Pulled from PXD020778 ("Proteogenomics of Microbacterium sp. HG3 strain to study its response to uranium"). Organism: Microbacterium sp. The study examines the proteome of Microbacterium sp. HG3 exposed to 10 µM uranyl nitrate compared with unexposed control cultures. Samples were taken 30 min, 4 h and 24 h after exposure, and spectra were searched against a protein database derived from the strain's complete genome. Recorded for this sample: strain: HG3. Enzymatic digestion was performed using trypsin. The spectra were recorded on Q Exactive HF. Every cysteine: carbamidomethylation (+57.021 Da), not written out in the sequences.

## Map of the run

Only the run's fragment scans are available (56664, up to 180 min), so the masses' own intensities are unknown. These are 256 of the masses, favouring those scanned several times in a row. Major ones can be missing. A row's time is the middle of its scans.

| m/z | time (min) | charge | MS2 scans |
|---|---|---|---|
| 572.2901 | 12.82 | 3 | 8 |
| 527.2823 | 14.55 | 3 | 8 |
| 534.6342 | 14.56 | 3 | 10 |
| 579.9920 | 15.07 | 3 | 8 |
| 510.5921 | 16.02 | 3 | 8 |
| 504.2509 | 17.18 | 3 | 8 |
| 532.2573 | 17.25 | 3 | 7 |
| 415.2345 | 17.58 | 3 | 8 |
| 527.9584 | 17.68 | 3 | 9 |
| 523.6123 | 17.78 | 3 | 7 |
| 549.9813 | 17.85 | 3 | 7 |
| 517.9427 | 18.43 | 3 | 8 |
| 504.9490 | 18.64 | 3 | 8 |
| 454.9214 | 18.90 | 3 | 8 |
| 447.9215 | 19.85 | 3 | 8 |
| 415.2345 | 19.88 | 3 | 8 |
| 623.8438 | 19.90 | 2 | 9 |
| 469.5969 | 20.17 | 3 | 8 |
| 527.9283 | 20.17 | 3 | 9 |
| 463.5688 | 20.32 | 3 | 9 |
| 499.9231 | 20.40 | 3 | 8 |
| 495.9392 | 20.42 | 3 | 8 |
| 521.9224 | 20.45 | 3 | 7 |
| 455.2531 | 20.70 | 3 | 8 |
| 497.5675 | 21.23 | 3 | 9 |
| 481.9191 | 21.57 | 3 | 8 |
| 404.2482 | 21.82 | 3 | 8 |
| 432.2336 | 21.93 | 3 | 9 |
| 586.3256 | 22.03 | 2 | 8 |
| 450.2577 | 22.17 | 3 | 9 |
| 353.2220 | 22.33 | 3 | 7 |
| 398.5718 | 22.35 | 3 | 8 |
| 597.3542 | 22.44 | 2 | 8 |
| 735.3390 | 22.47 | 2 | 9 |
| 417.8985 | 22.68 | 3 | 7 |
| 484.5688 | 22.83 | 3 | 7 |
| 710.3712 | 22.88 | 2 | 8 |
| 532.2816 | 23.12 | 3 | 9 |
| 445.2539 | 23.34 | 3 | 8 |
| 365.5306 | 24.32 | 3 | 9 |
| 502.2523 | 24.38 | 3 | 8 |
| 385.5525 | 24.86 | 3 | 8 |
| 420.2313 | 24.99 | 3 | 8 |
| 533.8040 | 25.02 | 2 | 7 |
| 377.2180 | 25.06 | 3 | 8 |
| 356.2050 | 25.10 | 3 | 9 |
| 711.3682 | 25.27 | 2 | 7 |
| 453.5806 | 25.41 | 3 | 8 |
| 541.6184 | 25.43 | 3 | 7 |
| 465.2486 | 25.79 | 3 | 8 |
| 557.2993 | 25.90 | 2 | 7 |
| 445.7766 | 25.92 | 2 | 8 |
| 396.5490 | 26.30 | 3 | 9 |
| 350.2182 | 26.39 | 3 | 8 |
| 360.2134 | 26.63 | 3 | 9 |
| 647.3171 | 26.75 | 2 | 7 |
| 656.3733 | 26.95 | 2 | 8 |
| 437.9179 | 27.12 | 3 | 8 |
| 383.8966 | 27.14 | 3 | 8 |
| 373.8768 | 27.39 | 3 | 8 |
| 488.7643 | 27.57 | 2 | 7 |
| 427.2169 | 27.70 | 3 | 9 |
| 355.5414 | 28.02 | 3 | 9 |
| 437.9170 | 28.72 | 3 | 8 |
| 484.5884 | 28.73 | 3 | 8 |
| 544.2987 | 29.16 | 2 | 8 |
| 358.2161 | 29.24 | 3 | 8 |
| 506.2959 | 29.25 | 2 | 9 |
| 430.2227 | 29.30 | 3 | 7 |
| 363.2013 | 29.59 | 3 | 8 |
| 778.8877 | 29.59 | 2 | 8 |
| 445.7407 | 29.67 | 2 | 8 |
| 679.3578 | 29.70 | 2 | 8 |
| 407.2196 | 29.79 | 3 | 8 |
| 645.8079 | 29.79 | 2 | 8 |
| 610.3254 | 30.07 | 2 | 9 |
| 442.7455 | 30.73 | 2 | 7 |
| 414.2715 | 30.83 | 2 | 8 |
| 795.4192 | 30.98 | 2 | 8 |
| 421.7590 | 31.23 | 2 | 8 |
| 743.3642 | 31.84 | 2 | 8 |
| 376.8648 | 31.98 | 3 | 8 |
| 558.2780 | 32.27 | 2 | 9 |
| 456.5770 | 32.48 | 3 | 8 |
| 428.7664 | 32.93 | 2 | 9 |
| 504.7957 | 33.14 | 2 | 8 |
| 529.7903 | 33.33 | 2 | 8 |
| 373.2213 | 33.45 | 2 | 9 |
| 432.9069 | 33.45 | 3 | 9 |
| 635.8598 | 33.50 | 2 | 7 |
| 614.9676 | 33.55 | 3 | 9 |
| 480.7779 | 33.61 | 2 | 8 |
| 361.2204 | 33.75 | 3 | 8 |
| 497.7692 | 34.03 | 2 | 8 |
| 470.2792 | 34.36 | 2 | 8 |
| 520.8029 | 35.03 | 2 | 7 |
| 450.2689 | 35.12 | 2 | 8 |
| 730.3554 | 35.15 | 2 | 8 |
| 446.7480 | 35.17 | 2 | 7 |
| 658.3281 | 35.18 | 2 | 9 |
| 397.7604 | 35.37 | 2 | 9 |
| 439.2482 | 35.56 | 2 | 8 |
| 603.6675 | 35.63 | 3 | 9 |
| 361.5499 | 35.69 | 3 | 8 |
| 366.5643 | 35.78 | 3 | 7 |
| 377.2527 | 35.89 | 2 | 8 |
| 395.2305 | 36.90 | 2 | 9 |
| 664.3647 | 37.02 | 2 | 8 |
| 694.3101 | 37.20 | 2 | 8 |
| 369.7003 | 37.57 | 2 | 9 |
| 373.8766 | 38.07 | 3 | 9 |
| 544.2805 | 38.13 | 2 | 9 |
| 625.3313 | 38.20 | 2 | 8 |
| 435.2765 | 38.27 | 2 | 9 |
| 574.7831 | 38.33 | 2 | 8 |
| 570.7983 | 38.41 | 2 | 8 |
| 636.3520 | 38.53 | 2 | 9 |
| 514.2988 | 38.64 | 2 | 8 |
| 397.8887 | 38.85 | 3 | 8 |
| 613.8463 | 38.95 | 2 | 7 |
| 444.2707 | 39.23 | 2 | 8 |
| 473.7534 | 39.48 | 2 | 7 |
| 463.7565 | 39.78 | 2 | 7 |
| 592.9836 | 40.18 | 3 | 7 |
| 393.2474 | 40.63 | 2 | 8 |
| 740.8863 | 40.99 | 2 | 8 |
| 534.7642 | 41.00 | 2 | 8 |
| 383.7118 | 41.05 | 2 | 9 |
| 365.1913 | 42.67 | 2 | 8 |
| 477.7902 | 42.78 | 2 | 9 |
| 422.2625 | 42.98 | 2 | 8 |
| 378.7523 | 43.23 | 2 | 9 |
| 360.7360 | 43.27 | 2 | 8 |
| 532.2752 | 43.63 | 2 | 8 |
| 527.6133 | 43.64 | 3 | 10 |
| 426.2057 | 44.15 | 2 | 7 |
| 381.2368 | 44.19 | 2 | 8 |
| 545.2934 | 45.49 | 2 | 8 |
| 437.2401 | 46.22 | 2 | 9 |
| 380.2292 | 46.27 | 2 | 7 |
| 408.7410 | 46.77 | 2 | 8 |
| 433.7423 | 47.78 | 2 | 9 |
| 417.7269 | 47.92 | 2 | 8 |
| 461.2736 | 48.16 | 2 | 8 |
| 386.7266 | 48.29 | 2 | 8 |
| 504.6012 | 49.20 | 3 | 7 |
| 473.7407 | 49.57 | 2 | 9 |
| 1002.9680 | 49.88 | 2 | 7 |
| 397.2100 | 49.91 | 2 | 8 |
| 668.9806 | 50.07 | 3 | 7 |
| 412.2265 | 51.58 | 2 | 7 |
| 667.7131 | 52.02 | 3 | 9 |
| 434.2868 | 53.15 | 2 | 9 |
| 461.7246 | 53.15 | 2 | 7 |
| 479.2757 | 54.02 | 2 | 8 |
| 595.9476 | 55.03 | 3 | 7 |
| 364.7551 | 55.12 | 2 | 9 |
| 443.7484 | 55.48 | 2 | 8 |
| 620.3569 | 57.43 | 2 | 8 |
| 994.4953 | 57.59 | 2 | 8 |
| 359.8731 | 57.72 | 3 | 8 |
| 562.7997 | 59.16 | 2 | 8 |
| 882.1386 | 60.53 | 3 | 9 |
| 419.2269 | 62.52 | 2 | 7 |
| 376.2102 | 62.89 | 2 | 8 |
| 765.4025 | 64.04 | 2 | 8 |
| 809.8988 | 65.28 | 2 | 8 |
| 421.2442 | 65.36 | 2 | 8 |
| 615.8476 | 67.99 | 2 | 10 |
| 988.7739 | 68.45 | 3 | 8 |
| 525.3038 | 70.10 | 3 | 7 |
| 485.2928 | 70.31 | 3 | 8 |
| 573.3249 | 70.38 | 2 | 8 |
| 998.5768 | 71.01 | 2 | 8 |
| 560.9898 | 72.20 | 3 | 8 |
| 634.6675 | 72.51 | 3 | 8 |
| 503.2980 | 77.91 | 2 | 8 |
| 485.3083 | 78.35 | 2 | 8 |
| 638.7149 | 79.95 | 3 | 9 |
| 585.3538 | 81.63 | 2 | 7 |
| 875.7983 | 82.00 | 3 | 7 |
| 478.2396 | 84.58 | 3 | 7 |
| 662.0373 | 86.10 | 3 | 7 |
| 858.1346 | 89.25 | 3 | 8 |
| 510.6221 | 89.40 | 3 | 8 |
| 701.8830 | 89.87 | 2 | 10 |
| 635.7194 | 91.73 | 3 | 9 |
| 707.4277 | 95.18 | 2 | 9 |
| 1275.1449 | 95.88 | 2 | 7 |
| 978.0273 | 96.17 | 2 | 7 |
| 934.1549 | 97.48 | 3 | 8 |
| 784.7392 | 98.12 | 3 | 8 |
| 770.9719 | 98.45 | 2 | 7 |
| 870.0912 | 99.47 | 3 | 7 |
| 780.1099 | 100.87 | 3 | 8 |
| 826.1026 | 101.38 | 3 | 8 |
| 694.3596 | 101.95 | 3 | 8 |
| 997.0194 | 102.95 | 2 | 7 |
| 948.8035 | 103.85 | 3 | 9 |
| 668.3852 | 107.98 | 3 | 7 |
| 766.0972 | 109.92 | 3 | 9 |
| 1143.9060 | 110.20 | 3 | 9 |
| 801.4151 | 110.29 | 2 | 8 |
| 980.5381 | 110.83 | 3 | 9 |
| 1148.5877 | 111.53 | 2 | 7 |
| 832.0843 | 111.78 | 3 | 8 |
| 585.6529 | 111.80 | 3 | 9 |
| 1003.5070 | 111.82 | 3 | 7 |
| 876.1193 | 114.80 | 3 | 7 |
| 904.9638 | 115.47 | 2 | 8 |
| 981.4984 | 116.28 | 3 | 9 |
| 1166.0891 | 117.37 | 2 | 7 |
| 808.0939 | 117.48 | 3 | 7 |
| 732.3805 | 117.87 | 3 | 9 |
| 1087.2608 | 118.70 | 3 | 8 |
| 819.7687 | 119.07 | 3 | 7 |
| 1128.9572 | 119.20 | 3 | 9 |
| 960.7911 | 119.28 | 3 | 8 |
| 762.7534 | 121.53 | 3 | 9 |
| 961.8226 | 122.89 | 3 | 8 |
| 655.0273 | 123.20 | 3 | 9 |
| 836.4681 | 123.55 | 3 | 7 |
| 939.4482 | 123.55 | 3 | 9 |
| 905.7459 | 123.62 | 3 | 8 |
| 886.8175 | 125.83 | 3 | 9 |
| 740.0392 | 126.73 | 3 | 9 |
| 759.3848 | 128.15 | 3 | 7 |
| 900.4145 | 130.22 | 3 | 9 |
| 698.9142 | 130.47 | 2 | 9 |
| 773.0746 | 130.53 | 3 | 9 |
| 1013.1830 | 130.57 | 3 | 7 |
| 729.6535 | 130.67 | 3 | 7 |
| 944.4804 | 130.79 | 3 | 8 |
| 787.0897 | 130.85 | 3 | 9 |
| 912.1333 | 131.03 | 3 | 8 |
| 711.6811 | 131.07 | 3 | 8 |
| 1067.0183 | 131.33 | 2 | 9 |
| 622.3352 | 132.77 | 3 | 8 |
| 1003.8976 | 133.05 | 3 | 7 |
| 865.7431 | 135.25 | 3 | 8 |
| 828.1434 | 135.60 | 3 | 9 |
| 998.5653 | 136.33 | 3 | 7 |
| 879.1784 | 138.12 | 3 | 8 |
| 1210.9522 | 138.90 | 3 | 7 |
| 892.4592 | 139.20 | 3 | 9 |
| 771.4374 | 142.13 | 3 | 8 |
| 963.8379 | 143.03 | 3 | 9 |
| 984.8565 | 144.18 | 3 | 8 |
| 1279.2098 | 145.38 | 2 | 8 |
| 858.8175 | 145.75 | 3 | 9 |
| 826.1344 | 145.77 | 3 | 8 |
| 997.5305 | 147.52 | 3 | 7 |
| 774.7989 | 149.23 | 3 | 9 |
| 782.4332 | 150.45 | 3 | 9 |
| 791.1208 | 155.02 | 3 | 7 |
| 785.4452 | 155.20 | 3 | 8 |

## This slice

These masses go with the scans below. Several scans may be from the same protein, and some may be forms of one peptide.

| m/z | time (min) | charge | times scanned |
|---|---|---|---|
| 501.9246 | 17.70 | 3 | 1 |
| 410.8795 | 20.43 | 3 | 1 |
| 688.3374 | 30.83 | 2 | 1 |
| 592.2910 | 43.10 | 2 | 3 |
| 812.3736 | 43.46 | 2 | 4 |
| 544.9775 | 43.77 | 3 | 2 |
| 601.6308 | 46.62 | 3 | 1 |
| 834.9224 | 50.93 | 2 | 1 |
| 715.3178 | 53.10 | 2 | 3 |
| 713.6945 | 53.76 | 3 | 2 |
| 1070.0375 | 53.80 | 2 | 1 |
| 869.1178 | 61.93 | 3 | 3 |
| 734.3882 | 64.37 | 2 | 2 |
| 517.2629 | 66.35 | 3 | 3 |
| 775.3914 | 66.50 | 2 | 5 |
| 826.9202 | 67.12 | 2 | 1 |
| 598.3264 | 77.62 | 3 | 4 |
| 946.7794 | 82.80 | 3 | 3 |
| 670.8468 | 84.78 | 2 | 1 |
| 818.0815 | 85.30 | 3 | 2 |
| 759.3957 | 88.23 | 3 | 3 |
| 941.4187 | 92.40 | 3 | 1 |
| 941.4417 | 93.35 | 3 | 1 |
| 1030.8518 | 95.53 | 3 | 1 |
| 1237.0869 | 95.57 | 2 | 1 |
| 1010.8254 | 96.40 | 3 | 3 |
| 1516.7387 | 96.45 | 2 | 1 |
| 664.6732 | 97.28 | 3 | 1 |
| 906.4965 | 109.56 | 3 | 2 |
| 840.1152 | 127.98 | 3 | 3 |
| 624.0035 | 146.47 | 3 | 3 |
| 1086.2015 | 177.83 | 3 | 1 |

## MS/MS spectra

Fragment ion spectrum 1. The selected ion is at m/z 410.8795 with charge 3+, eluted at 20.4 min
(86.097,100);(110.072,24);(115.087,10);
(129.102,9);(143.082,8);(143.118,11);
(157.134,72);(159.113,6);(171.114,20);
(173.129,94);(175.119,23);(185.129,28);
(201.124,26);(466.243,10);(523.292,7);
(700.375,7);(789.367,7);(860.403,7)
Shortlist:
  SIVAAGEHYAGR, probability 90%
Fragment ions: y1 (175.119); y4 (466.243); y7 (789.367); y8 (860.403); b2 (201.124); a2 (173.129); int. AA-CO (115.087); int. AA (143.082); int. VA-CO (143.118); int. VA (171.114); immonium L/I (86.097); immonium H (110.072)

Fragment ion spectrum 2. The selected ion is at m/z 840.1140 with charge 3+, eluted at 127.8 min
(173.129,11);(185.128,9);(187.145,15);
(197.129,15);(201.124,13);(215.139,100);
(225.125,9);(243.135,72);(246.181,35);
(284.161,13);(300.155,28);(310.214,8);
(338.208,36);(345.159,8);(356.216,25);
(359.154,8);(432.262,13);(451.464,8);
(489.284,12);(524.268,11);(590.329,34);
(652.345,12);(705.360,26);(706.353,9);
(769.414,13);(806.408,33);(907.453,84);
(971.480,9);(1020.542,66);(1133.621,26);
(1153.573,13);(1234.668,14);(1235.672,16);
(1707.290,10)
Shortlist:
  ELLADAGVSDLSITLLTTDTGWVK, probability 99%
Protein: ABC transporter substrate-binding protein (MLI01_02740, A0A4Y4B3E1, Microbacterium maritypicum)
Fragment ions: y2 (246.181); y3 (432.262); y4 (489.284); y5 (590.329); y6 (705.360); y7 (806.408); y8 (907.453); y9 (1020.542); y10 (1133.621); y11 (1234.668); b2 (243.135); b3 (356.216); b8 (769.414); b10 (971.480); b2-H2O (225.125); b3-H2O (338.208); b5-H2O (524.268); b12-H2O (1153.573); a2 (215.139); int. LS-CO (173.129); int. LA (185.128); int. LS (201.124); int. LAD (300.155); int. TGW (345.159); y11 13C (1235.672)

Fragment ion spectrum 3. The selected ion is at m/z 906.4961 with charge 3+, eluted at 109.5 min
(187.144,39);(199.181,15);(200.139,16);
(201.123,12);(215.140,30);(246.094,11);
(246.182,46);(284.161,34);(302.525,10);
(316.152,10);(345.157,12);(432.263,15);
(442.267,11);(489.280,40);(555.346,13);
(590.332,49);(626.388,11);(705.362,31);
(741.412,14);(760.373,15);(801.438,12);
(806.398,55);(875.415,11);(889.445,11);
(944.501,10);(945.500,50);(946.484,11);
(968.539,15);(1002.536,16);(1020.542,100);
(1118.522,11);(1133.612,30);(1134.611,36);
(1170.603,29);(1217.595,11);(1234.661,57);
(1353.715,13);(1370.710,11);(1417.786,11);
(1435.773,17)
Compared with scan 2, this peptide measures about 199.15 Da heavier. Shared peaks include that scan's y3, y4, y5, y6, y7, y9, y10 and y11. Moved by the same mass: scan 2's b8 to 968.539 (b10 here), b10 to 1170.603 (b12 here).
Shortlist:
  AKELLADAGVSDLSITLLTTDTGWVK, probability 99%
Protein: ABC transporter substrate-binding protein (MLI01_02740, A0A4Y4B3E1, Microbacterium maritypicum)
Fragment ions: y2 (246.182); y3 (432.263); y4 (489.280); y5 (590.332); y6 (705.362); y7 (806.398); y9 (1020.542); y10 (1133.612); y11 (1234.661); b2 (200.139); b4 (442.267); b5 (555.346); b6 (626.388); b7 (741.412); b10 (968.539); b12 (1170.603); b14 (1370.710); y8-H2O (889.445); y9-H2O (1002.536); y18-H2O 2+ (944.501); b14-NH3 (1353.715); b23-H2O 2+ (1134.611); int. IT-CO (187.144); int. LS (201.123); int. IT (215.140); int. SDL (316.152); int. TGW (345.157)

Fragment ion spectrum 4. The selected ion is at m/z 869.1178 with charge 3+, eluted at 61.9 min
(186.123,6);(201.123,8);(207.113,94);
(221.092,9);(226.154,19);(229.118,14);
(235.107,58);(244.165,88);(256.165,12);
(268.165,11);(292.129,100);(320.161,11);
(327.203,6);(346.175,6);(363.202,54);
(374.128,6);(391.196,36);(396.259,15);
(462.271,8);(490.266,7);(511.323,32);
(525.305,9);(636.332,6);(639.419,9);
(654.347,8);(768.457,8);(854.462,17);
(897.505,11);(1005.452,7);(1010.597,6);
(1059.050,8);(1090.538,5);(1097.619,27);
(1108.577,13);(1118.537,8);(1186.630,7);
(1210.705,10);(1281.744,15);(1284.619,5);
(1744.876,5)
Shortlist:
  AYGVVEFDEEGKAISLEEKPAVPK, probability 99%
Fragment ions: y2 (244.165); y5 (511.323); y5 2+ (256.165); y6 (639.419); y7 (768.457); y8 (897.505); y10 (1097.619); y11 (1210.705); y12 (1281.744); b2 (235.107); b3 (292.129); b4 (391.196); b5 (490.266); y2-H2O (226.154); y4-H2O (396.259); y16-NH3 2+ (854.462); a2 (207.113); a4 (363.202); a5 (462.271); int. GK (186.123); int. IS (201.123); int. YG (221.092); int. VE (229.118); int. PAV (268.165); int. YGV (320.161)

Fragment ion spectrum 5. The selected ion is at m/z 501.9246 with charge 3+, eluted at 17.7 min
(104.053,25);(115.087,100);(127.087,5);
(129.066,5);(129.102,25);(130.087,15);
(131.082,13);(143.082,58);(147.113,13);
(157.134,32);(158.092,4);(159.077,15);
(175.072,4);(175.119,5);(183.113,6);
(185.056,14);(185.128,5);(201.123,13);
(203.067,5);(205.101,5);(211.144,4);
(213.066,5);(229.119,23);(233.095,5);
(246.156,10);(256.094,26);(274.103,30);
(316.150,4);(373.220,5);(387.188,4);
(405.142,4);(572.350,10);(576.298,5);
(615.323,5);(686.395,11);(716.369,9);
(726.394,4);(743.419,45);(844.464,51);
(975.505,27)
Shortlist:
  AALDSAMTGNAPTRK, probability 99%
Protein: non-specific serine/threonine protein kinase (MLI01_01260, A0A4Y4B0H0, Microbacterium maritypicum)
Fragment ions: y1 (147.113); y5 (572.350); y6 (686.395); y7 (743.419); y8 (844.464); y9 (975.505); b2 (143.082); y1-H2O (129.102); y1-NH3 (130.087); y7-NH3 (726.394); a2 (115.087); int. SA-CO (131.082); int. AL-CO (157.134); int. SA (159.077); int. DS-CO (175.072); int. DS-H2O (185.056); int. AL (185.128); int. LD-CO (201.123); int. DS (203.067); int. MT-CO (205.101); int. LD (229.119); int. MT (233.095); int. DSA-H2O (256.094); int. DSA (274.103); int. LDS (316.150); int. ALDS (387.188); int. DSAM (405.142); immonium M (104.053)

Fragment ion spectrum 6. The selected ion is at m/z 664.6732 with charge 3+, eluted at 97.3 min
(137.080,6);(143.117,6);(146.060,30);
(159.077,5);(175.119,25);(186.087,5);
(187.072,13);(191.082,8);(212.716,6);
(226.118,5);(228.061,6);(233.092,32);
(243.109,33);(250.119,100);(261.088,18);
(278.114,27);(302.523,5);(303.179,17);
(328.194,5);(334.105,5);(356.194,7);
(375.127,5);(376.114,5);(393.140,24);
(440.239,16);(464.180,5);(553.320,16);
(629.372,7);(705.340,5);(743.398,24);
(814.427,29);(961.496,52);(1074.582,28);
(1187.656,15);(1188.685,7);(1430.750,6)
Shortlist: unidentified

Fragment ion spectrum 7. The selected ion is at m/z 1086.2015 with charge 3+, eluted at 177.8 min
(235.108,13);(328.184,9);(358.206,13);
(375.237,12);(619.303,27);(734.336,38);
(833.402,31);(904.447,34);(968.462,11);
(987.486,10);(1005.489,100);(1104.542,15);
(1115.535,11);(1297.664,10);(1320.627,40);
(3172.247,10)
Shortlist:
  VLDPDNNSLFLSFVDFIDTVTAVDEDTVR, probability 90%
Protein: ABC transporter substrate-binding protein (MLI01_02740, A0A4Y4B3E1, Microbacterium maritypicum)
Fragment ions: y3 (375.237); y5 (619.303); y6 (734.336); y7 (833.402); y8 (904.447); y9 (1005.489); y10 (1104.542); y12 (1320.627); b3 (328.184); b9 (968.462); b10 (1115.535); y3-NH3 (358.206); y9-H2O (987.486); b12-H2O (1297.664); int. SF (235.108)

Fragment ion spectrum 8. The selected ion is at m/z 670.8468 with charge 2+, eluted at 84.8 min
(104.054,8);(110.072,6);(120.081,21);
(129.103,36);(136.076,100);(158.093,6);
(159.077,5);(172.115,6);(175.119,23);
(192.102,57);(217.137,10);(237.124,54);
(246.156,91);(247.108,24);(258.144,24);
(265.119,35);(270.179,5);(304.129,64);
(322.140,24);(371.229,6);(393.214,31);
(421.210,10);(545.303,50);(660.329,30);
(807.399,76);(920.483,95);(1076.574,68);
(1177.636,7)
Shortlist:
  YTGVLFDALDAR, probability 99%
Protein: Peroxide stress protein YaaA (yaaA, A0AAD3X476, Microbacterium maritypicum)
Fragment ions: y1 (175.119); y2 (246.156); y5 (545.303); y6 (660.329); y7 (807.399); y8 (920.483); y10 (1076.574); b2 (265.119); b3 (322.140); b4 (421.210); y1-NH3 (158.093); b2-H2O (247.108); b3-H2O (304.129); a2 (237.124); a4 (393.214); int. TG (159.077); int. TGV (258.144); int. GVL (270.179); int. TGVL (371.229); immonium F (120.081); immonium Y (136.076)

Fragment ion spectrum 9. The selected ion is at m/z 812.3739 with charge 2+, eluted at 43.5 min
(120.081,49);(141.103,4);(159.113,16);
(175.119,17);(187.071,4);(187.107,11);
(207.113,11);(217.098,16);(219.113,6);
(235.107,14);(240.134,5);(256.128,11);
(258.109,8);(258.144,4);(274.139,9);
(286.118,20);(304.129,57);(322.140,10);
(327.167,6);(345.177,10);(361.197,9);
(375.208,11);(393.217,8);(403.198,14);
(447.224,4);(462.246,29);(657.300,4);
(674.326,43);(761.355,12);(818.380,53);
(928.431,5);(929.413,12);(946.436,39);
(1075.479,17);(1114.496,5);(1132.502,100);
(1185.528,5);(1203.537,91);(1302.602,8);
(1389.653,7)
Shortlist:
  FSSVAGEQGSPDTWR, probability 99%
Protein: Catalase (NMQ05_17620, A0ACD4B5A3, Microbacterium maritypicum)
Fragment ions: y1 (175.119); y2 (361.197); y3 (462.246); y5 (674.326); y6 (761.355); y7 (818.380); y8 (946.436); y9 (1075.479); y10 (1132.502); y11 (1203.537); y12 (1302.602); b2 (235.107); b3 (322.140); y5-NH3 (657.300); y8-H2O (928.431); y8-NH3 (929.413); y10-H2O (1114.496); y11-H2O (1185.528); b2-H2O (217.098); b3-H2O (304.129); b4-H2O (403.198); a2 (207.113); int. SV-CO (159.113); int. GE (187.071); int. SV (187.107); int. SVA-H2O (240.134); int. SSV-H2O (256.128); int. EQ (258.109); int. SVA (258.144); int. SSV (274.139); int. SSVA (345.177); immonium F (120.081)

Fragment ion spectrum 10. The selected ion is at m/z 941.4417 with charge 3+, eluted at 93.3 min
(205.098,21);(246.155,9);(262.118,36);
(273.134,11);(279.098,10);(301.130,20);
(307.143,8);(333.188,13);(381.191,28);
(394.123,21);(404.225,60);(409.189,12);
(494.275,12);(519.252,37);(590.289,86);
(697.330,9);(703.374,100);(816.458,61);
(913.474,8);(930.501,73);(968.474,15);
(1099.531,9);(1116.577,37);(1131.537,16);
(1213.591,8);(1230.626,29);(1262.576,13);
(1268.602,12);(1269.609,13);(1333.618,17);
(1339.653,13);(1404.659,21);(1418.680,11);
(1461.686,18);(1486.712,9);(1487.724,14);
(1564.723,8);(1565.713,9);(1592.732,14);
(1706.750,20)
Shortlist:
  YDDYNGPRPALAAGMNWNLLADASAR, probability 90%
Protein: ABC transporter substrate-binding protein (MLI01_02740, A0A4Y4B3E1, Microbacterium maritypicum)
Fragment ions: y2 (246.155); y3 (333.188); y4 (404.225); y5 (519.252); y6 (590.289); y7 (703.374); y8 (816.458); y9 (930.501); y10 (1116.577); y11 (1230.626); y13 (1418.680); b2 (279.098); b3 (394.123); b11 (1262.576); b12 (1333.618); b13 (1404.659); b14 (1461.686); b15 (1592.732); b16 (1706.750); y9-NH3 (913.474); y11-NH3 (1213.591); a15 (1564.723); int. NW-CO (273.134); int. NW (301.130); a15 13C (1565.713)
Probable co-eluting peptide: GFGFISPDDGGADVFAHYSAIQSSGYR (3+, m/z 941.10): b2 (205.098); b3 (262.118); b4 (409.189); y6 (697.330); y9 (968.474); y10 (1131.537); y11 (1268.602); y13 (1486.712)

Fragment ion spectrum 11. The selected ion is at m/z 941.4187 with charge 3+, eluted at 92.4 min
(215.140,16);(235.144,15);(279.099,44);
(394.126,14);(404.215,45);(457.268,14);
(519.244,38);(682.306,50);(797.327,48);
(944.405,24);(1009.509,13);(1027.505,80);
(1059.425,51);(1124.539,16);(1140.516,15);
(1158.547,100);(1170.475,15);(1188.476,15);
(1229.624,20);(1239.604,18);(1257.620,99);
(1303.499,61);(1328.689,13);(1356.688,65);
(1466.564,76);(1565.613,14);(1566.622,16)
Shortlist:
  ELGELRDVDMVVYDEDFDYDDAAK, probability 99%
Protein: ferredoxin--NADP(+) reductase (PWF71_13845, A0AAJ5SKX8, Microbacterium maritypicum)
Fragment ions: y4 (404.215); y5 (519.244); y6 (682.306); y7 (797.327); y8 (944.405); y9 (1059.425); y10 (1188.476); y11 (1303.499); y12 (1466.564); y13 (1565.613); b9 (1027.505); b10 (1158.547); b11 (1257.620); b12 (1356.688); y10-H2O (1170.475); b9-H2O (1009.509); b11-H2O (1239.604); a2 (215.140); a11 (1229.624); a12 (1328.689); int. YD (279.099); int. DYD (394.126); y13 13C (1566.622)

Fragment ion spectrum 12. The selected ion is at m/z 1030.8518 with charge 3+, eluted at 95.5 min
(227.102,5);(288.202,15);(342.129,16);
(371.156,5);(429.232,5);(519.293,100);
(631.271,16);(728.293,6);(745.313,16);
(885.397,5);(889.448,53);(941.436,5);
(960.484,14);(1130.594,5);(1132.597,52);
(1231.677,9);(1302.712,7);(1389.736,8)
Shortlist:
  PEDFAANPVGSGPYSLVSAVPEDKLVFER, probability 90%
Protein: ABC transporter substrate-binding protein (MLI01_02740, A0A4Y4B3E1, Microbacterium maritypicum)
Fragment ions: y9 (1132.597); y10 (1231.677); y11 (1302.712); y12 (1389.736); b2 (227.102); b3 (342.129); b6 (631.271); b7 (745.313); b9 (941.436); b7-NH3 (728.293)

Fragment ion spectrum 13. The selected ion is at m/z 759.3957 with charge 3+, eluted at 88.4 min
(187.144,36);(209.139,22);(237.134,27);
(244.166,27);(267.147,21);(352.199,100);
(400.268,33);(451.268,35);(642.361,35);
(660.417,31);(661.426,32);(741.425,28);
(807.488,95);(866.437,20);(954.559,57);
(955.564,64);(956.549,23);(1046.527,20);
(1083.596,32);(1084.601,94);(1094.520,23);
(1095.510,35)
Shortlist:
  TLHVIDADNDVEFFFLRPK, probability 99%
Fragment ions: y2 (244.166); y3 (400.268); y5 (660.417); y6 (807.488); y7 (954.559); y8 (1083.596); b3 (352.199); b4 (451.268); b10 (1094.520); a2 (187.144); int. HV-CO (209.139); int. HV (237.134); y7 13C (955.564)

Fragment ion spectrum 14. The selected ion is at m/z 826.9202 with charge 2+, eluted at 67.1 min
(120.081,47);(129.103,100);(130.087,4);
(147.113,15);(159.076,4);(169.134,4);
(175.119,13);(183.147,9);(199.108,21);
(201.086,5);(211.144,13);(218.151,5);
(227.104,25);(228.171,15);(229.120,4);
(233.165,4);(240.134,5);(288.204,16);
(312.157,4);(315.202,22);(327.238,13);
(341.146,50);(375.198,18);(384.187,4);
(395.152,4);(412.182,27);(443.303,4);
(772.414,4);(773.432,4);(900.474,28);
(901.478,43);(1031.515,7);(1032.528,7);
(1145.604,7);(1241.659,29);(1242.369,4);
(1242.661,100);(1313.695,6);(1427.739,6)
Shortlist:
  PENAPLMPVTIDAER, probability 99%
Fragment ions: y1 (175.119); y3 (375.198); y8 (900.474); y9 (1031.515); y11 (1241.659); b2 (227.104); b3 (341.146); b4 (412.182); b4-NH3 (395.152); b10-H2O (1032.528); b11-H2O (1145.604); a2 (199.108); a4 (384.187)

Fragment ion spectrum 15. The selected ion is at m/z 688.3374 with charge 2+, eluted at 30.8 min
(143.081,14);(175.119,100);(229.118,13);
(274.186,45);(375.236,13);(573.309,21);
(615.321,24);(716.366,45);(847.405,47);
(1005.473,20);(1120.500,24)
Relative to scan 5, this peptide measures about 128.09 Da lighter. Recurring here: scan 5's b2. Shifted by that mass: scan 5's y7 to 615.321 (y6 here), y8 to 716.366 (y7 here), y9 to 847.405 (y8 here).
Shortlist:
  AALDSAMTGNAPTR, probability 99%
Protein: non-specific serine/threonine protein kinase (MLI01_01260, A0A4Y4B0H0, Microbacterium maritypicum)
Fragment ions: y1 (175.119); y6 (615.321); y7 (716.366); y8 (847.405); y10 (1005.473); y11 (1120.500); b2 (143.081); int. LD (229.118)

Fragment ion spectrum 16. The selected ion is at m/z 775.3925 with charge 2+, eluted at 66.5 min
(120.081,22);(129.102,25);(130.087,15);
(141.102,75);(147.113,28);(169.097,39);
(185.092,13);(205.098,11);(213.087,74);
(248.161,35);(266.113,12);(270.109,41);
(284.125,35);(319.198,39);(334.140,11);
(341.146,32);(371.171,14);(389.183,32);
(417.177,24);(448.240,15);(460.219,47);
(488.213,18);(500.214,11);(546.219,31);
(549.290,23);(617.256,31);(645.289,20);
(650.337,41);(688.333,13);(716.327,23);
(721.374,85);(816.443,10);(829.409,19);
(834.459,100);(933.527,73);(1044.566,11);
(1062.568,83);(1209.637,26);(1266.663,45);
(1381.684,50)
Shortlist:
  APDGFEVLATTEATK, probability 99%
Fragment ions: y1 (147.113); y2 (248.161); y3 (319.198); y4 (448.240); y5 (549.290); y6 (650.337); y7 (721.374); y8 (834.459); y9 (933.527); y10 (1062.568); y11 (1209.637); y12 (1266.663); y13 (1381.684); b2 (169.097); b3 (284.125); b4 (341.146); b5 (488.213); b6 (617.256); b7 (716.327); b8 (829.409); y1-H2O (129.102); y1-NH3 (130.087); y8-H2O (816.443); y10-H2O (1044.566); b3-H2O (266.113); a2 (141.102); a5 (460.219); a7 (688.333); int. PD-CO (185.092); int. GF (205.098); int. PD (213.087); int. PDG (270.109); int. GFE (334.140); int. PDGF (417.177); int. PDGFE (546.219); int. PDGFEV (645.289); immonium F (120.081)

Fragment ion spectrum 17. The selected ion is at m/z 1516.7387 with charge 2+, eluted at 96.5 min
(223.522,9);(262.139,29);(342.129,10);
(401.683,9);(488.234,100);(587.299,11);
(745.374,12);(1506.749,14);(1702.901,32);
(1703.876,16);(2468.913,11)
Shortlist:
  AVVEADPEDFAANPVGSGPYSLVSAVPEDK via the M+2 peak, probability 60%
Protein: ABC transporter substrate-binding protein (MLI01_02740, A0A4Y4B3E1, Microbacterium maritypicum), if the peptide is right
Fragment ions: y2 (262.139); y4 (488.234); y5 (587.299); y7 (745.374); p-H2O 2+ (1506.749); int. DPE (342.129)

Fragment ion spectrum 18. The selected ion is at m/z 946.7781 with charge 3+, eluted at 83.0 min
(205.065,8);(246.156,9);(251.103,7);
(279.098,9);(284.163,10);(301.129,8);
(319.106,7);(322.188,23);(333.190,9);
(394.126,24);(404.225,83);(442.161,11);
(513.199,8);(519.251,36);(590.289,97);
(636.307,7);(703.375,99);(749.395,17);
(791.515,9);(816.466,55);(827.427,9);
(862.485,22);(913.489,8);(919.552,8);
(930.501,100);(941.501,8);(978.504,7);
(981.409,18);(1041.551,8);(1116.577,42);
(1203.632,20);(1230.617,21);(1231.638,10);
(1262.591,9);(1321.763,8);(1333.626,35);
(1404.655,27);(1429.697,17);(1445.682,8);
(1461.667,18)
Against scan 10, this peptide measures about 16.01 Da heavier. Shared peaks include scan 10's y4, y5, y6, y7, y8, y9, y10 and y11.
Shortlist:
  YDDYNGPRPALAAGM(+15.99)NWNLLADASAR, probability 99%
Protein: ABC transporter substrate-binding protein (MLI01_02740, A0A4Y4B3E1, Microbacterium maritypicum)
Fragment ions: y2 (246.156); y3 (333.190); y4 (404.225); y5 (519.251); y6 (590.289); y7 (703.375); y8 (816.466); y9 (930.501); y10 (1116.577); y11 (1230.617); b2 (279.098); b3 (394.126); b8 (981.409); b11 (1262.591); b12 (1333.626); b13 (1404.655); b14 (1461.667); y9-NH3 (913.489); a2 (251.103); int. GM(+15.99) (205.065); int. NW (301.129); int. GM(+15.99)N (319.106)

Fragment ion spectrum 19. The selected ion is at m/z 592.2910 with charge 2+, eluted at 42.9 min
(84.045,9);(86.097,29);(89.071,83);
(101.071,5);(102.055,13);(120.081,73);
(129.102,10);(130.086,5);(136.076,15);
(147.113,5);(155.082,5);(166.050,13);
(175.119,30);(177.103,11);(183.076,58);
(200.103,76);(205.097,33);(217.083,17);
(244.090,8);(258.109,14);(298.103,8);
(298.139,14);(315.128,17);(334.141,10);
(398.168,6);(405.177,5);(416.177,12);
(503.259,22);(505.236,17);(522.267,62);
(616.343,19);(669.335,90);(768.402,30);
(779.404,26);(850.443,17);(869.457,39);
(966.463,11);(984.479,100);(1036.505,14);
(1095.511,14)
Shortlist:
  AQDTVFPSYR, probability 99%
Fragment ions: y1 (175.119); y4 (522.267); y5 (669.335); y6 (768.402); y7 (869.457); y8 (984.479); b2 (200.103); b3 (315.128); b4 (416.177); y4-NH3 (505.236); y8-H2O (966.463); y9-NH3 (1095.511); b2-NH3 (183.076); b3-NH3 (298.103); b4-H2O (398.168); int. DT (217.083); int. QD (244.090); immonium Q-NH3 (84.045); immonium Q (101.071); immonium F (120.081); immonium Y (136.076)

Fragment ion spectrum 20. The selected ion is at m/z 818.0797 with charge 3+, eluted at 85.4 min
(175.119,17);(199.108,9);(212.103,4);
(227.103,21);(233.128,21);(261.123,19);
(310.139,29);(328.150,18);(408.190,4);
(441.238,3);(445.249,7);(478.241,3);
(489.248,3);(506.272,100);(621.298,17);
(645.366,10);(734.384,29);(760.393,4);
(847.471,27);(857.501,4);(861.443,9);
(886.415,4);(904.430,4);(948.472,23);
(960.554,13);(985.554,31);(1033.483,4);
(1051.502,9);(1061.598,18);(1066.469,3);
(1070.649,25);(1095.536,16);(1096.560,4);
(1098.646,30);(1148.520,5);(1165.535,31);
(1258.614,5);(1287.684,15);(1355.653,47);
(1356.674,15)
Shortlist:
  VSGPHGPGNTFNPETLLLDPYAR, probability 99%
Fragment ions: y1 (175.119); y4 (506.272); y5 (621.298); y6 (734.384); y7 (847.471); y8 (960.554); y9 (1061.598); y11 (1287.684); b5 (478.241); b10 (904.430); b11 (1051.502); b12 (1165.535); y4-NH3 (489.248); y20-NH3 2+ (1096.560); b10-H2O (886.415); b11-H2O (1033.483); b12-NH3 (1148.520); b21-NH3 2+ (1095.536); int. PE-CO (199.108); int. NP (212.103); int. PE (227.103); int. PY-CO (233.128); int. PY (261.123); int. PET-H2O (310.139); int. PET (328.150); int. PETL (441.238)
Probable co-eluting peptide: GRVVIFGAGAGLPYFSTDTVAAQR (3+, m/z 818.44): y4 (445.249); y6 (645.366); y7 (760.393); b9 (857.501); y8 (861.443); y9 (948.472); b11 (985.554); b12 (1098.646); y11 (1258.614); y12 (1355.653)

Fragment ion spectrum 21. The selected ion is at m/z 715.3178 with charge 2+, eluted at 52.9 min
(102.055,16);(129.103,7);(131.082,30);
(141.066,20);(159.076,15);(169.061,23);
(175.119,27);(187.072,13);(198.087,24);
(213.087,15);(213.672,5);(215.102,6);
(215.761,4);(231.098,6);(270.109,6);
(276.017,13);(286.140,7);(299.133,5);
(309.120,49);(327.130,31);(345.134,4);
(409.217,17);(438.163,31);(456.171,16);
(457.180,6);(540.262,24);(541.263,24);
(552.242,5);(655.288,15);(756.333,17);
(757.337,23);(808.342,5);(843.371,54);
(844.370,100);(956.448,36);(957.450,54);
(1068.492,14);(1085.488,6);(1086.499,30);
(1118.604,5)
Shortlist:
  EGGTELSTDMSFR, probability 99%
Fragment ions: y1 (175.119); y3 (409.217); y4 (540.262); y5 (655.288); y6 (756.333); y7 (843.371); y8 (956.448); y9 (1085.488); b2 (187.072); b4 (345.134); b2-H2O (169.061); b4-H2O (327.130); b5-H2O (456.171); b8-H2O (757.337); a1 (102.055); a2 (159.076); int. TE-H2O (213.087); int. TE (231.098)

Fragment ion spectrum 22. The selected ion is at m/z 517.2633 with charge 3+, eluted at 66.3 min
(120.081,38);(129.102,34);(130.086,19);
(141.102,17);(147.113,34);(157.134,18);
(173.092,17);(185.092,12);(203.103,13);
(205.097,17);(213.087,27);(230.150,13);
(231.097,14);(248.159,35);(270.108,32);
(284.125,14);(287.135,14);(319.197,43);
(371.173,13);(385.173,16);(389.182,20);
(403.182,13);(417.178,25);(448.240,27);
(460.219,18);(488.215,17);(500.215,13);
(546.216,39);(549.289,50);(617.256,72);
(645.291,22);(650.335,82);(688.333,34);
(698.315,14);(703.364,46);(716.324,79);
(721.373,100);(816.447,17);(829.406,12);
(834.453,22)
The same neutral mass as scan 16, at another charge and at about the same time. Recurring here: scan 16's y1, y2, y3, y4, y5, y6, y7 and y8.
Shortlist:
  APDGFEVLATTEATK, probability 99%
Fragment ions: y1 (147.113); y2 (248.159); y3 (319.197); y4 (448.240); y5 (549.289); y6 (650.335); y7 (721.373); y8 (834.453); b3 (284.125); b5 (488.215); b6 (617.256); b7 (716.324); b8 (829.406); y1-H2O (129.102); y1-NH3 (130.086); y2-H2O (230.150); y7-H2O (703.364); y8-H2O (816.447); b7-H2O (698.315); a2 (141.102); a5 (460.219); a7 (688.333); int. AT (173.092); int. PD-CO (185.092); int. TT (203.103); int. GF (205.097); int. PD (213.087); int. TE (231.097); int. PDG (270.108); int. ATTE (403.182); int. PDGF (417.178); int. PDGFE (546.216); int. PDGFEV (645.291); immonium F (120.081)

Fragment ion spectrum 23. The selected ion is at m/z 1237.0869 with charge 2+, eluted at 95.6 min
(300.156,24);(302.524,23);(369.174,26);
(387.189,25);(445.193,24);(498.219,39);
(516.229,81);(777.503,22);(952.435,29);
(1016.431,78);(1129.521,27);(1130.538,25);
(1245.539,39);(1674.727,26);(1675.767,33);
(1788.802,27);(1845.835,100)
Shortlist:
  ESLDAIGIDTTLDIGQSASM(+15.99)YEK, probability 60%
Protein: ABC transporter substrate-binding protein (MLI01_02740, A0A4Y4B3E1, Microbacterium maritypicum), if the peptide is right
Fragment ions: y9 (1016.431); y10 (1129.521); b4 (445.193); b5 (516.229); y9-CH4SO (952.435); b5-H2O (498.219); int. LDA (300.156); int. SLDA (387.189)

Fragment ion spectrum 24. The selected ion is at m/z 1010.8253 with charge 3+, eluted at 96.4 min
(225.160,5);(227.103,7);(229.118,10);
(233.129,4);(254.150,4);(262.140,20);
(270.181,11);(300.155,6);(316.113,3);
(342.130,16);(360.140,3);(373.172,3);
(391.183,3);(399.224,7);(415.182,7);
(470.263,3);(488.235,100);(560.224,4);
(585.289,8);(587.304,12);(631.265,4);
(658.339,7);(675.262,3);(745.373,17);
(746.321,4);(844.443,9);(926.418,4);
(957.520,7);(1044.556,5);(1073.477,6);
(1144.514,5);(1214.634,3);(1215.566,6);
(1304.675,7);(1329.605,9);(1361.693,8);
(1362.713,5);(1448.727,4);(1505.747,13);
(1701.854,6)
Shortlist:
  AVVEADPEDFAANPVGSGPYSLVSAVPEDK, probability 99%
Protein: ABC transporter substrate-binding protein (MLI01_02740, A0A4Y4B3E1, Microbacterium maritypicum)
Fragment ions: y2 (262.140); y3 (391.183); y4 (488.235); y5 (587.304); y6 (658.339); y7 (745.373); y8 (844.443); y9 (957.520); y10 (1044.556); y12 (1304.675); y13 (1361.693); y14 (1448.727); y15 (1505.747); y17 (1701.854); b3 (270.181); b4 (399.224); b5 (470.263); b6 (585.289); b9 (926.418); b10 (1073.477); b11 (1144.514); b13 (1329.605); y3-H2O (373.172); int. PE (227.103); int. VE (229.118); int. PVG (254.150); int. VEA (300.155); int. EAD (316.113); int. DPE (342.130); int. VEAD (415.182)

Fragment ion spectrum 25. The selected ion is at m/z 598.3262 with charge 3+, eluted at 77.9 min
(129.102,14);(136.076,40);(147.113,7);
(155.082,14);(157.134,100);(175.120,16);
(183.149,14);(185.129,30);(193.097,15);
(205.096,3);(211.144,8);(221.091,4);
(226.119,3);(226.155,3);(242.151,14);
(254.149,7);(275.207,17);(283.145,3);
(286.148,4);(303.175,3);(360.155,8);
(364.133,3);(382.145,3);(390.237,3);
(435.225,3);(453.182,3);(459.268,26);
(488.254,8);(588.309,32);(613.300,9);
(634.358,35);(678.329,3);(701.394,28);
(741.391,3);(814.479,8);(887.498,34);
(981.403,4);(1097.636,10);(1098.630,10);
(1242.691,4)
Shortlist:
  AIGYFGSPLPGVPFDKK, probability 99%
Protein: ferredoxin--NADP(+) reductase (PWF71_13845, A0AAJ5SKX8, Microbacterium maritypicum)
Fragment ions: y1 (147.113); y2 (275.207); y3 (390.237); y5 (634.358); y8 (887.498); y10 (1097.636); b2 (185.129); b3 (242.151); y1-H2O (129.102); b7-H2O (678.329); a2 (157.134); int. PG (155.082); int. PL-CO (183.149); int. GY-CO (193.097); int. FG (205.096); int. PL (211.144); int. GY (221.091); int. PGV (254.149); int. PFD (360.155); int. PFDK (488.254); int. PGVPFD (613.300); immonium Y (136.076); y10 13C (1098.630)
Probable co-eluting peptide: MSYALGDDQLLEGVQR (3+, m/z 598.96): y1 (175.120); y2 (303.175); b3 (382.145); b4 (453.182); y4 (459.268); y5 (588.309); y6 (701.394); y7 (814.479); b9 (981.403)

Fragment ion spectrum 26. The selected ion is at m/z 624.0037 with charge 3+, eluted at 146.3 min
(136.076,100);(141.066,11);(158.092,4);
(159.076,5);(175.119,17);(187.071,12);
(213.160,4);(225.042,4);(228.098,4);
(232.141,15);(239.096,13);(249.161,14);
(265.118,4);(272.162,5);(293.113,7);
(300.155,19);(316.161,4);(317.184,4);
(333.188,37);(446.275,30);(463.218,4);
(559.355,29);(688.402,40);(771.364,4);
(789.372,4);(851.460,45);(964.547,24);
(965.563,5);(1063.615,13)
Shortlist:
  ADLYSTGVVLYELLTGR, probability 99%
Protein: non-specific serine/threonine protein kinase (MLI01_01260, A0A4Y4B0H0, Microbacterium maritypicum)
Fragment ions: y1 (175.119); y2 (232.141); y3 (333.188); y4 (446.275); y5 (559.355); y6 (688.402); y7 (851.460); y8 (964.547); y9 (1063.615); b2 (187.071); b3 (300.155); b4 (463.218); y1-NH3 (158.092); y3-NH3 (316.161); b8-H2O (789.372); a2 (159.076); a3 (272.162); int. VL (213.160); int. YE-CO (265.118); int. YE (293.113); immonium Y (136.076)

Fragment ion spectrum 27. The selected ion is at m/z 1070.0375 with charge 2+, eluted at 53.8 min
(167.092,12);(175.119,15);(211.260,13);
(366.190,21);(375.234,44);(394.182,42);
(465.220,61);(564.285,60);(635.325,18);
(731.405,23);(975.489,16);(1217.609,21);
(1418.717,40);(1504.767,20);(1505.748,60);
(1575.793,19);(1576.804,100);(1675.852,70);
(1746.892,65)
Shortlist:
  AQGHAVASSLLEEDQLDTVR, probability 90%
Fragment ions: y1 (175.119); y3 (375.234); y6 (731.405); y8 (975.489); y10 (1217.609); y13 (1504.767); y14 (1575.793); b4 (394.182); b5 (465.220); b6 (564.285); b7 (635.325); a4 (366.190)

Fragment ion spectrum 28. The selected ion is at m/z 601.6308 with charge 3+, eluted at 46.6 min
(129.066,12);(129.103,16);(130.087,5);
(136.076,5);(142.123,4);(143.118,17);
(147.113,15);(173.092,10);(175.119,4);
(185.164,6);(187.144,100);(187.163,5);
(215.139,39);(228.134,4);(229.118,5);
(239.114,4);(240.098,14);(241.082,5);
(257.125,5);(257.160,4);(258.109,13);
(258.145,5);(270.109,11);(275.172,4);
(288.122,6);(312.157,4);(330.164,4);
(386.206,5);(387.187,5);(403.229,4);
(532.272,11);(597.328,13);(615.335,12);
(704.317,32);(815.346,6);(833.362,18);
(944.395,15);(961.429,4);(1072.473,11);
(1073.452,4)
Shortlist:
  TLLDTAVQQEGDEQQK, probability 99%
Protein: ABC transporter substrate-binding protein (MLI01_02740, A0A4Y4B3E1, Microbacterium maritypicum)
Fragment ions: y1 (147.113); y2 (275.172); y3 (403.229); y4 (532.272); y6 (704.317); y7 (833.362); y8 (961.429); b2 (215.139); b6 (615.335); y1-H2O (129.103); y1-NH3 (130.087); y2-H2O (257.160); y2-NH3 (258.145); y3-NH3 (386.206); y7-H2O (815.346); y8-NH3 (944.395); b6-H2O (597.328); a2 (187.144); int. TA (173.092); int. VQ (228.134); int. LD (229.118); int. QE-H2O (240.098); int. QQ (257.125); int. QE (258.109); int. DTA-H2O (270.109); int. DTA (288.122); int. LDT-H2O (312.157); int. LDT (330.164); int. DTAV (387.187)

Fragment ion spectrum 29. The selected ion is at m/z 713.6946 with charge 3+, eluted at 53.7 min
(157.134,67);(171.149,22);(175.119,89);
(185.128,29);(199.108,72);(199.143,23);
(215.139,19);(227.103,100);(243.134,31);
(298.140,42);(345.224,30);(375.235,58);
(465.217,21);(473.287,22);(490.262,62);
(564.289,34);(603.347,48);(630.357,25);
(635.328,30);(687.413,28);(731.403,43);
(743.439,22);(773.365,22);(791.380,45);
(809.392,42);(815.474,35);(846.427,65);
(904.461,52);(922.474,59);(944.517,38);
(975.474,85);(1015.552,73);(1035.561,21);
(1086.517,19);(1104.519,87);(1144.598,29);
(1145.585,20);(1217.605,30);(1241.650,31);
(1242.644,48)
The same neutral mass as scan 27, at another charge and at about the same time. Recurring here: scan 27's b5, b6, b7, y1, y3, y6, y8 and y10.
Shortlist:
  AQGHAVASSLLEEDQLDTVR, probability 99%
Fragment ions: y1 (175.119); y3 (375.235); y4 (490.262); y5 (603.347); y6 (731.403); y7 (846.427); y8 (975.474); y9 (1104.519); y10 (1217.605); b5 (465.217); b6 (564.289); b7 (635.328); b9 (809.392); b10 (922.474); b11 (1035.561); b9-H2O (791.380); b10-H2O (904.461); int. LE-CO (215.139); int. LE (243.134)

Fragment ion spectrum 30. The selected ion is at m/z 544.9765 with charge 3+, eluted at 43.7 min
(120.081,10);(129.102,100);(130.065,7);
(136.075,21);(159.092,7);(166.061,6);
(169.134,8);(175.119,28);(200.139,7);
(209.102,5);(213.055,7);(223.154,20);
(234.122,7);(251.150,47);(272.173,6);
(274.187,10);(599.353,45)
Shortlist:
  LHLHFWAKPVEVR via the M+1 peak, probability 85%
Protein: ferredoxin--NADP(+) reductase (PWF71_13845, A0AAJ5SKX8, Microbacterium maritypicum)
Fragment ions: y1 (175.119); y2 (274.187); y5 (599.353); b2 (251.150); a2 (223.154); int. AK (200.139); immonium F (120.081); immonium W (159.092)

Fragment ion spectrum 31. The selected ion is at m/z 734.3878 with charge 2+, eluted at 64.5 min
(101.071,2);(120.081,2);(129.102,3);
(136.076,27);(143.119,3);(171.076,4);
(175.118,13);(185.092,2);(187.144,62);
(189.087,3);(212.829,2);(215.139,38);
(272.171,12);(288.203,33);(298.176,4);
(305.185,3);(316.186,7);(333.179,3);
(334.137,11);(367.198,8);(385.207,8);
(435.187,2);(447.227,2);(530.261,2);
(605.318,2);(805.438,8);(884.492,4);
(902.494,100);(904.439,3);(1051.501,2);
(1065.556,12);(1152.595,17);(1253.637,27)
Shortlist:
  TLTSYPSLTTDLR, probability 99%
Protein: Type 1 glutamine amidotransferase (NMQ05_13820, A0ACD4B430, Microbacterium maritypicum)
Fragment ions: y1 (175.118); y2 (288.203); y5 (605.318); y7 (805.438); y8 (902.494); y10 (1152.595); y11 (1253.637); b2 (215.139); b3 (316.186); b10 (1065.556); y8-H2O (884.492); b3-H2O (298.176); b4-H2O (385.207); a2 (187.144); int. TS-H2O (171.076); int. PS (185.092); int. TS (189.087); int. SYPS (435.187); immonium Y (136.076)

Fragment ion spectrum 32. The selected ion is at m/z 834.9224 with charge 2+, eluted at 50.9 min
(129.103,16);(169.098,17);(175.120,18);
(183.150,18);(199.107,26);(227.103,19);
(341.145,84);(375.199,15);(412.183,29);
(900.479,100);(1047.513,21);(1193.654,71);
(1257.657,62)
Against scan 14, the neutral mass is about 16.00 Da heavier. The peaks in common include that scan's b2, b3, b4, y1, y3 and y8. Moved by the same mass: scan 14's y9 to 1047.513, y11 to 1257.657.
Shortlist:
  PENAPLM(+15.99)PVTIDAER, probability 90%
Fragment ions: y1 (175.120); y3 (375.199); y8 (900.479); y9 (1047.513); y11 (1257.657); b2 (227.103); b3 (341.145); b4 (412.183); y11-CH4SO (1193.654); a2 (199.107); int. AP (169.098)

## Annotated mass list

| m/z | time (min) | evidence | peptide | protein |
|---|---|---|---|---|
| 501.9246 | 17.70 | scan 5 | AALDSAMTGNAPTRK | non-specific serine/threonine protein kinase (A0A4Y4B0H0) |
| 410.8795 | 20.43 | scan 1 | SIVAAGEHYAGR | - |
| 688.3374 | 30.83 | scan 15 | AALDSAMTGNAPTR | non-specific serine/threonine protein kinase (A0A4Y4B0H0) |
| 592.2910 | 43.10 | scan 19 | AQDTVFPSYR | - |
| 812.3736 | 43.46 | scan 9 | FSSVAGEQGSPDTWR | Catalase (A0ACD4B5A3) |
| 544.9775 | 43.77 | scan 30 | LHLHFWAKPVEVR via the M+1 peak | ferredoxin--NADP(+) reductase (A0AAJ5SKX8) |
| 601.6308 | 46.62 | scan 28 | TLLDTAVQQEGDEQQK | ABC transporter substrate-binding protein (A0A4Y4B3E1) |
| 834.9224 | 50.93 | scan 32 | PENAPLM(+15.99)PVTIDAER | - |
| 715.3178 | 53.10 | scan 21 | EGGTELSTDMSFR | - |
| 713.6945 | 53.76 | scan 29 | AQGHAVASSLLEEDQLDTVR | - |
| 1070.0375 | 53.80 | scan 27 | AQGHAVASSLLEEDQLDTVR | - |
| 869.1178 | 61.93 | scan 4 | AYGVVEFDEEGKAISLEEKPAVPK | - |
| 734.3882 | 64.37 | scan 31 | TLTSYPSLTTDLR | Type 1 glutamine amidotransferase (A0ACD4B430) |
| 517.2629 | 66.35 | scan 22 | APDGFEVLATTEATK | - |
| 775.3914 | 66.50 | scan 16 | APDGFEVLATTEATK | - |
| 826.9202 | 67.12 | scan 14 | PENAPLMPVTIDAER | - |
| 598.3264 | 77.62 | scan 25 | AIGYFGSPLPGVPFDKK | ferredoxin--NADP(+) reductase (A0AAJ5SKX8) |
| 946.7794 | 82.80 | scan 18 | YDDYNGPRPALAAGM(+15.99)NWNLLADASAR | ABC transporter substrate-binding protein (A0A4Y4B3E1) |
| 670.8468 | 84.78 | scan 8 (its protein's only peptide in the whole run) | YTGVLFDALDAR | yaaA (rests on one peptide) |
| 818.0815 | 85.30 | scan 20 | VSGPHGPGNTFNPETLLLDPYAR | - |
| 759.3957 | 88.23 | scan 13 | TLHVIDADNDVEFFFLRPK | - |
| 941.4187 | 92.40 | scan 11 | ELGELRDVDMVVYDEDFDYDDAAK | ferredoxin--NADP(+) reductase (A0AAJ5SKX8) |
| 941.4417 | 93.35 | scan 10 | YDDYNGPRPALAAGMNWNLLADASAR | ABC transporter substrate-binding protein (A0A4Y4B3E1) |
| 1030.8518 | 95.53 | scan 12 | PEDFAANPVGSGPYSLVSAVPEDKLVFER | ABC transporter substrate-binding protein (A0A4Y4B3E1) |
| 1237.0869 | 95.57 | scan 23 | ESLDAIGIDTTLDIGQSASM(+15.99)YEK (uncertain) | ABC transporter substrate-binding protein (A0A4Y4B3E1), if the peptide is right |
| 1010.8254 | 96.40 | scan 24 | AVVEADPEDFAANPVGSGPYSLVSAVPEDK | ABC transporter substrate-binding protein (A0A4Y4B3E1) |
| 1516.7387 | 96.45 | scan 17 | AVVEADPEDFAANPVGSGPYSLVSAVPEDK via the M+2 peak (uncertain) | ABC transporter substrate-binding protein (A0A4Y4B3E1), if the peptide is right |
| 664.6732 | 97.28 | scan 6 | unknown | - |
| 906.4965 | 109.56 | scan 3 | AKELLADAGVSDLSITLLTTDTGWVK | ABC transporter substrate-binding protein (A0A4Y4B3E1) |
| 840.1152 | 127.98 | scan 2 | ELLADAGVSDLSITLLTTDTGWVK | ABC transporter substrate-binding protein (A0A4Y4B3E1) |
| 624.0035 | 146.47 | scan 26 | ADLYSTGVVLYELLTGR | non-specific serine/threonine protein kinase (A0A4Y4B0H0) |
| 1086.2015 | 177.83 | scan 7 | VLDPDNNSLFLSFVDFIDTVTAVDEDTVR | ABC transporter substrate-binding protein (A0A4Y4B3E1) |

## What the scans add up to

- Scans 2, 3, 7, 10, 12, 18, 24 and 28: 7 peptides of ABC transporter substrate-binding protein (MLI01_02740, A0A4Y4B3E1, Microbacterium maritypicum). These scans cover residues 141-169, 192-252, 356-381 and 464-479 of its 532 residues. Scans 17 and 23 may belong here too.
- Scans 5, 15 and 26: 3 peptides of non-specific serine/threonine protein kinase (MLI01_01260, A0A4Y4B0H0, Microbacterium maritypicum). These scans cover residues 200-216 and 274-288 of its 562 residues.
- Scans 11, 25 and 30: 3 peptides of ferredoxin--NADP(+) reductase (PWF71_13845, A0AAJ5SKX8, Microbacterium maritypicum). These scans cover residues 210-233, 269-281 and 321-337 of its 457 residues.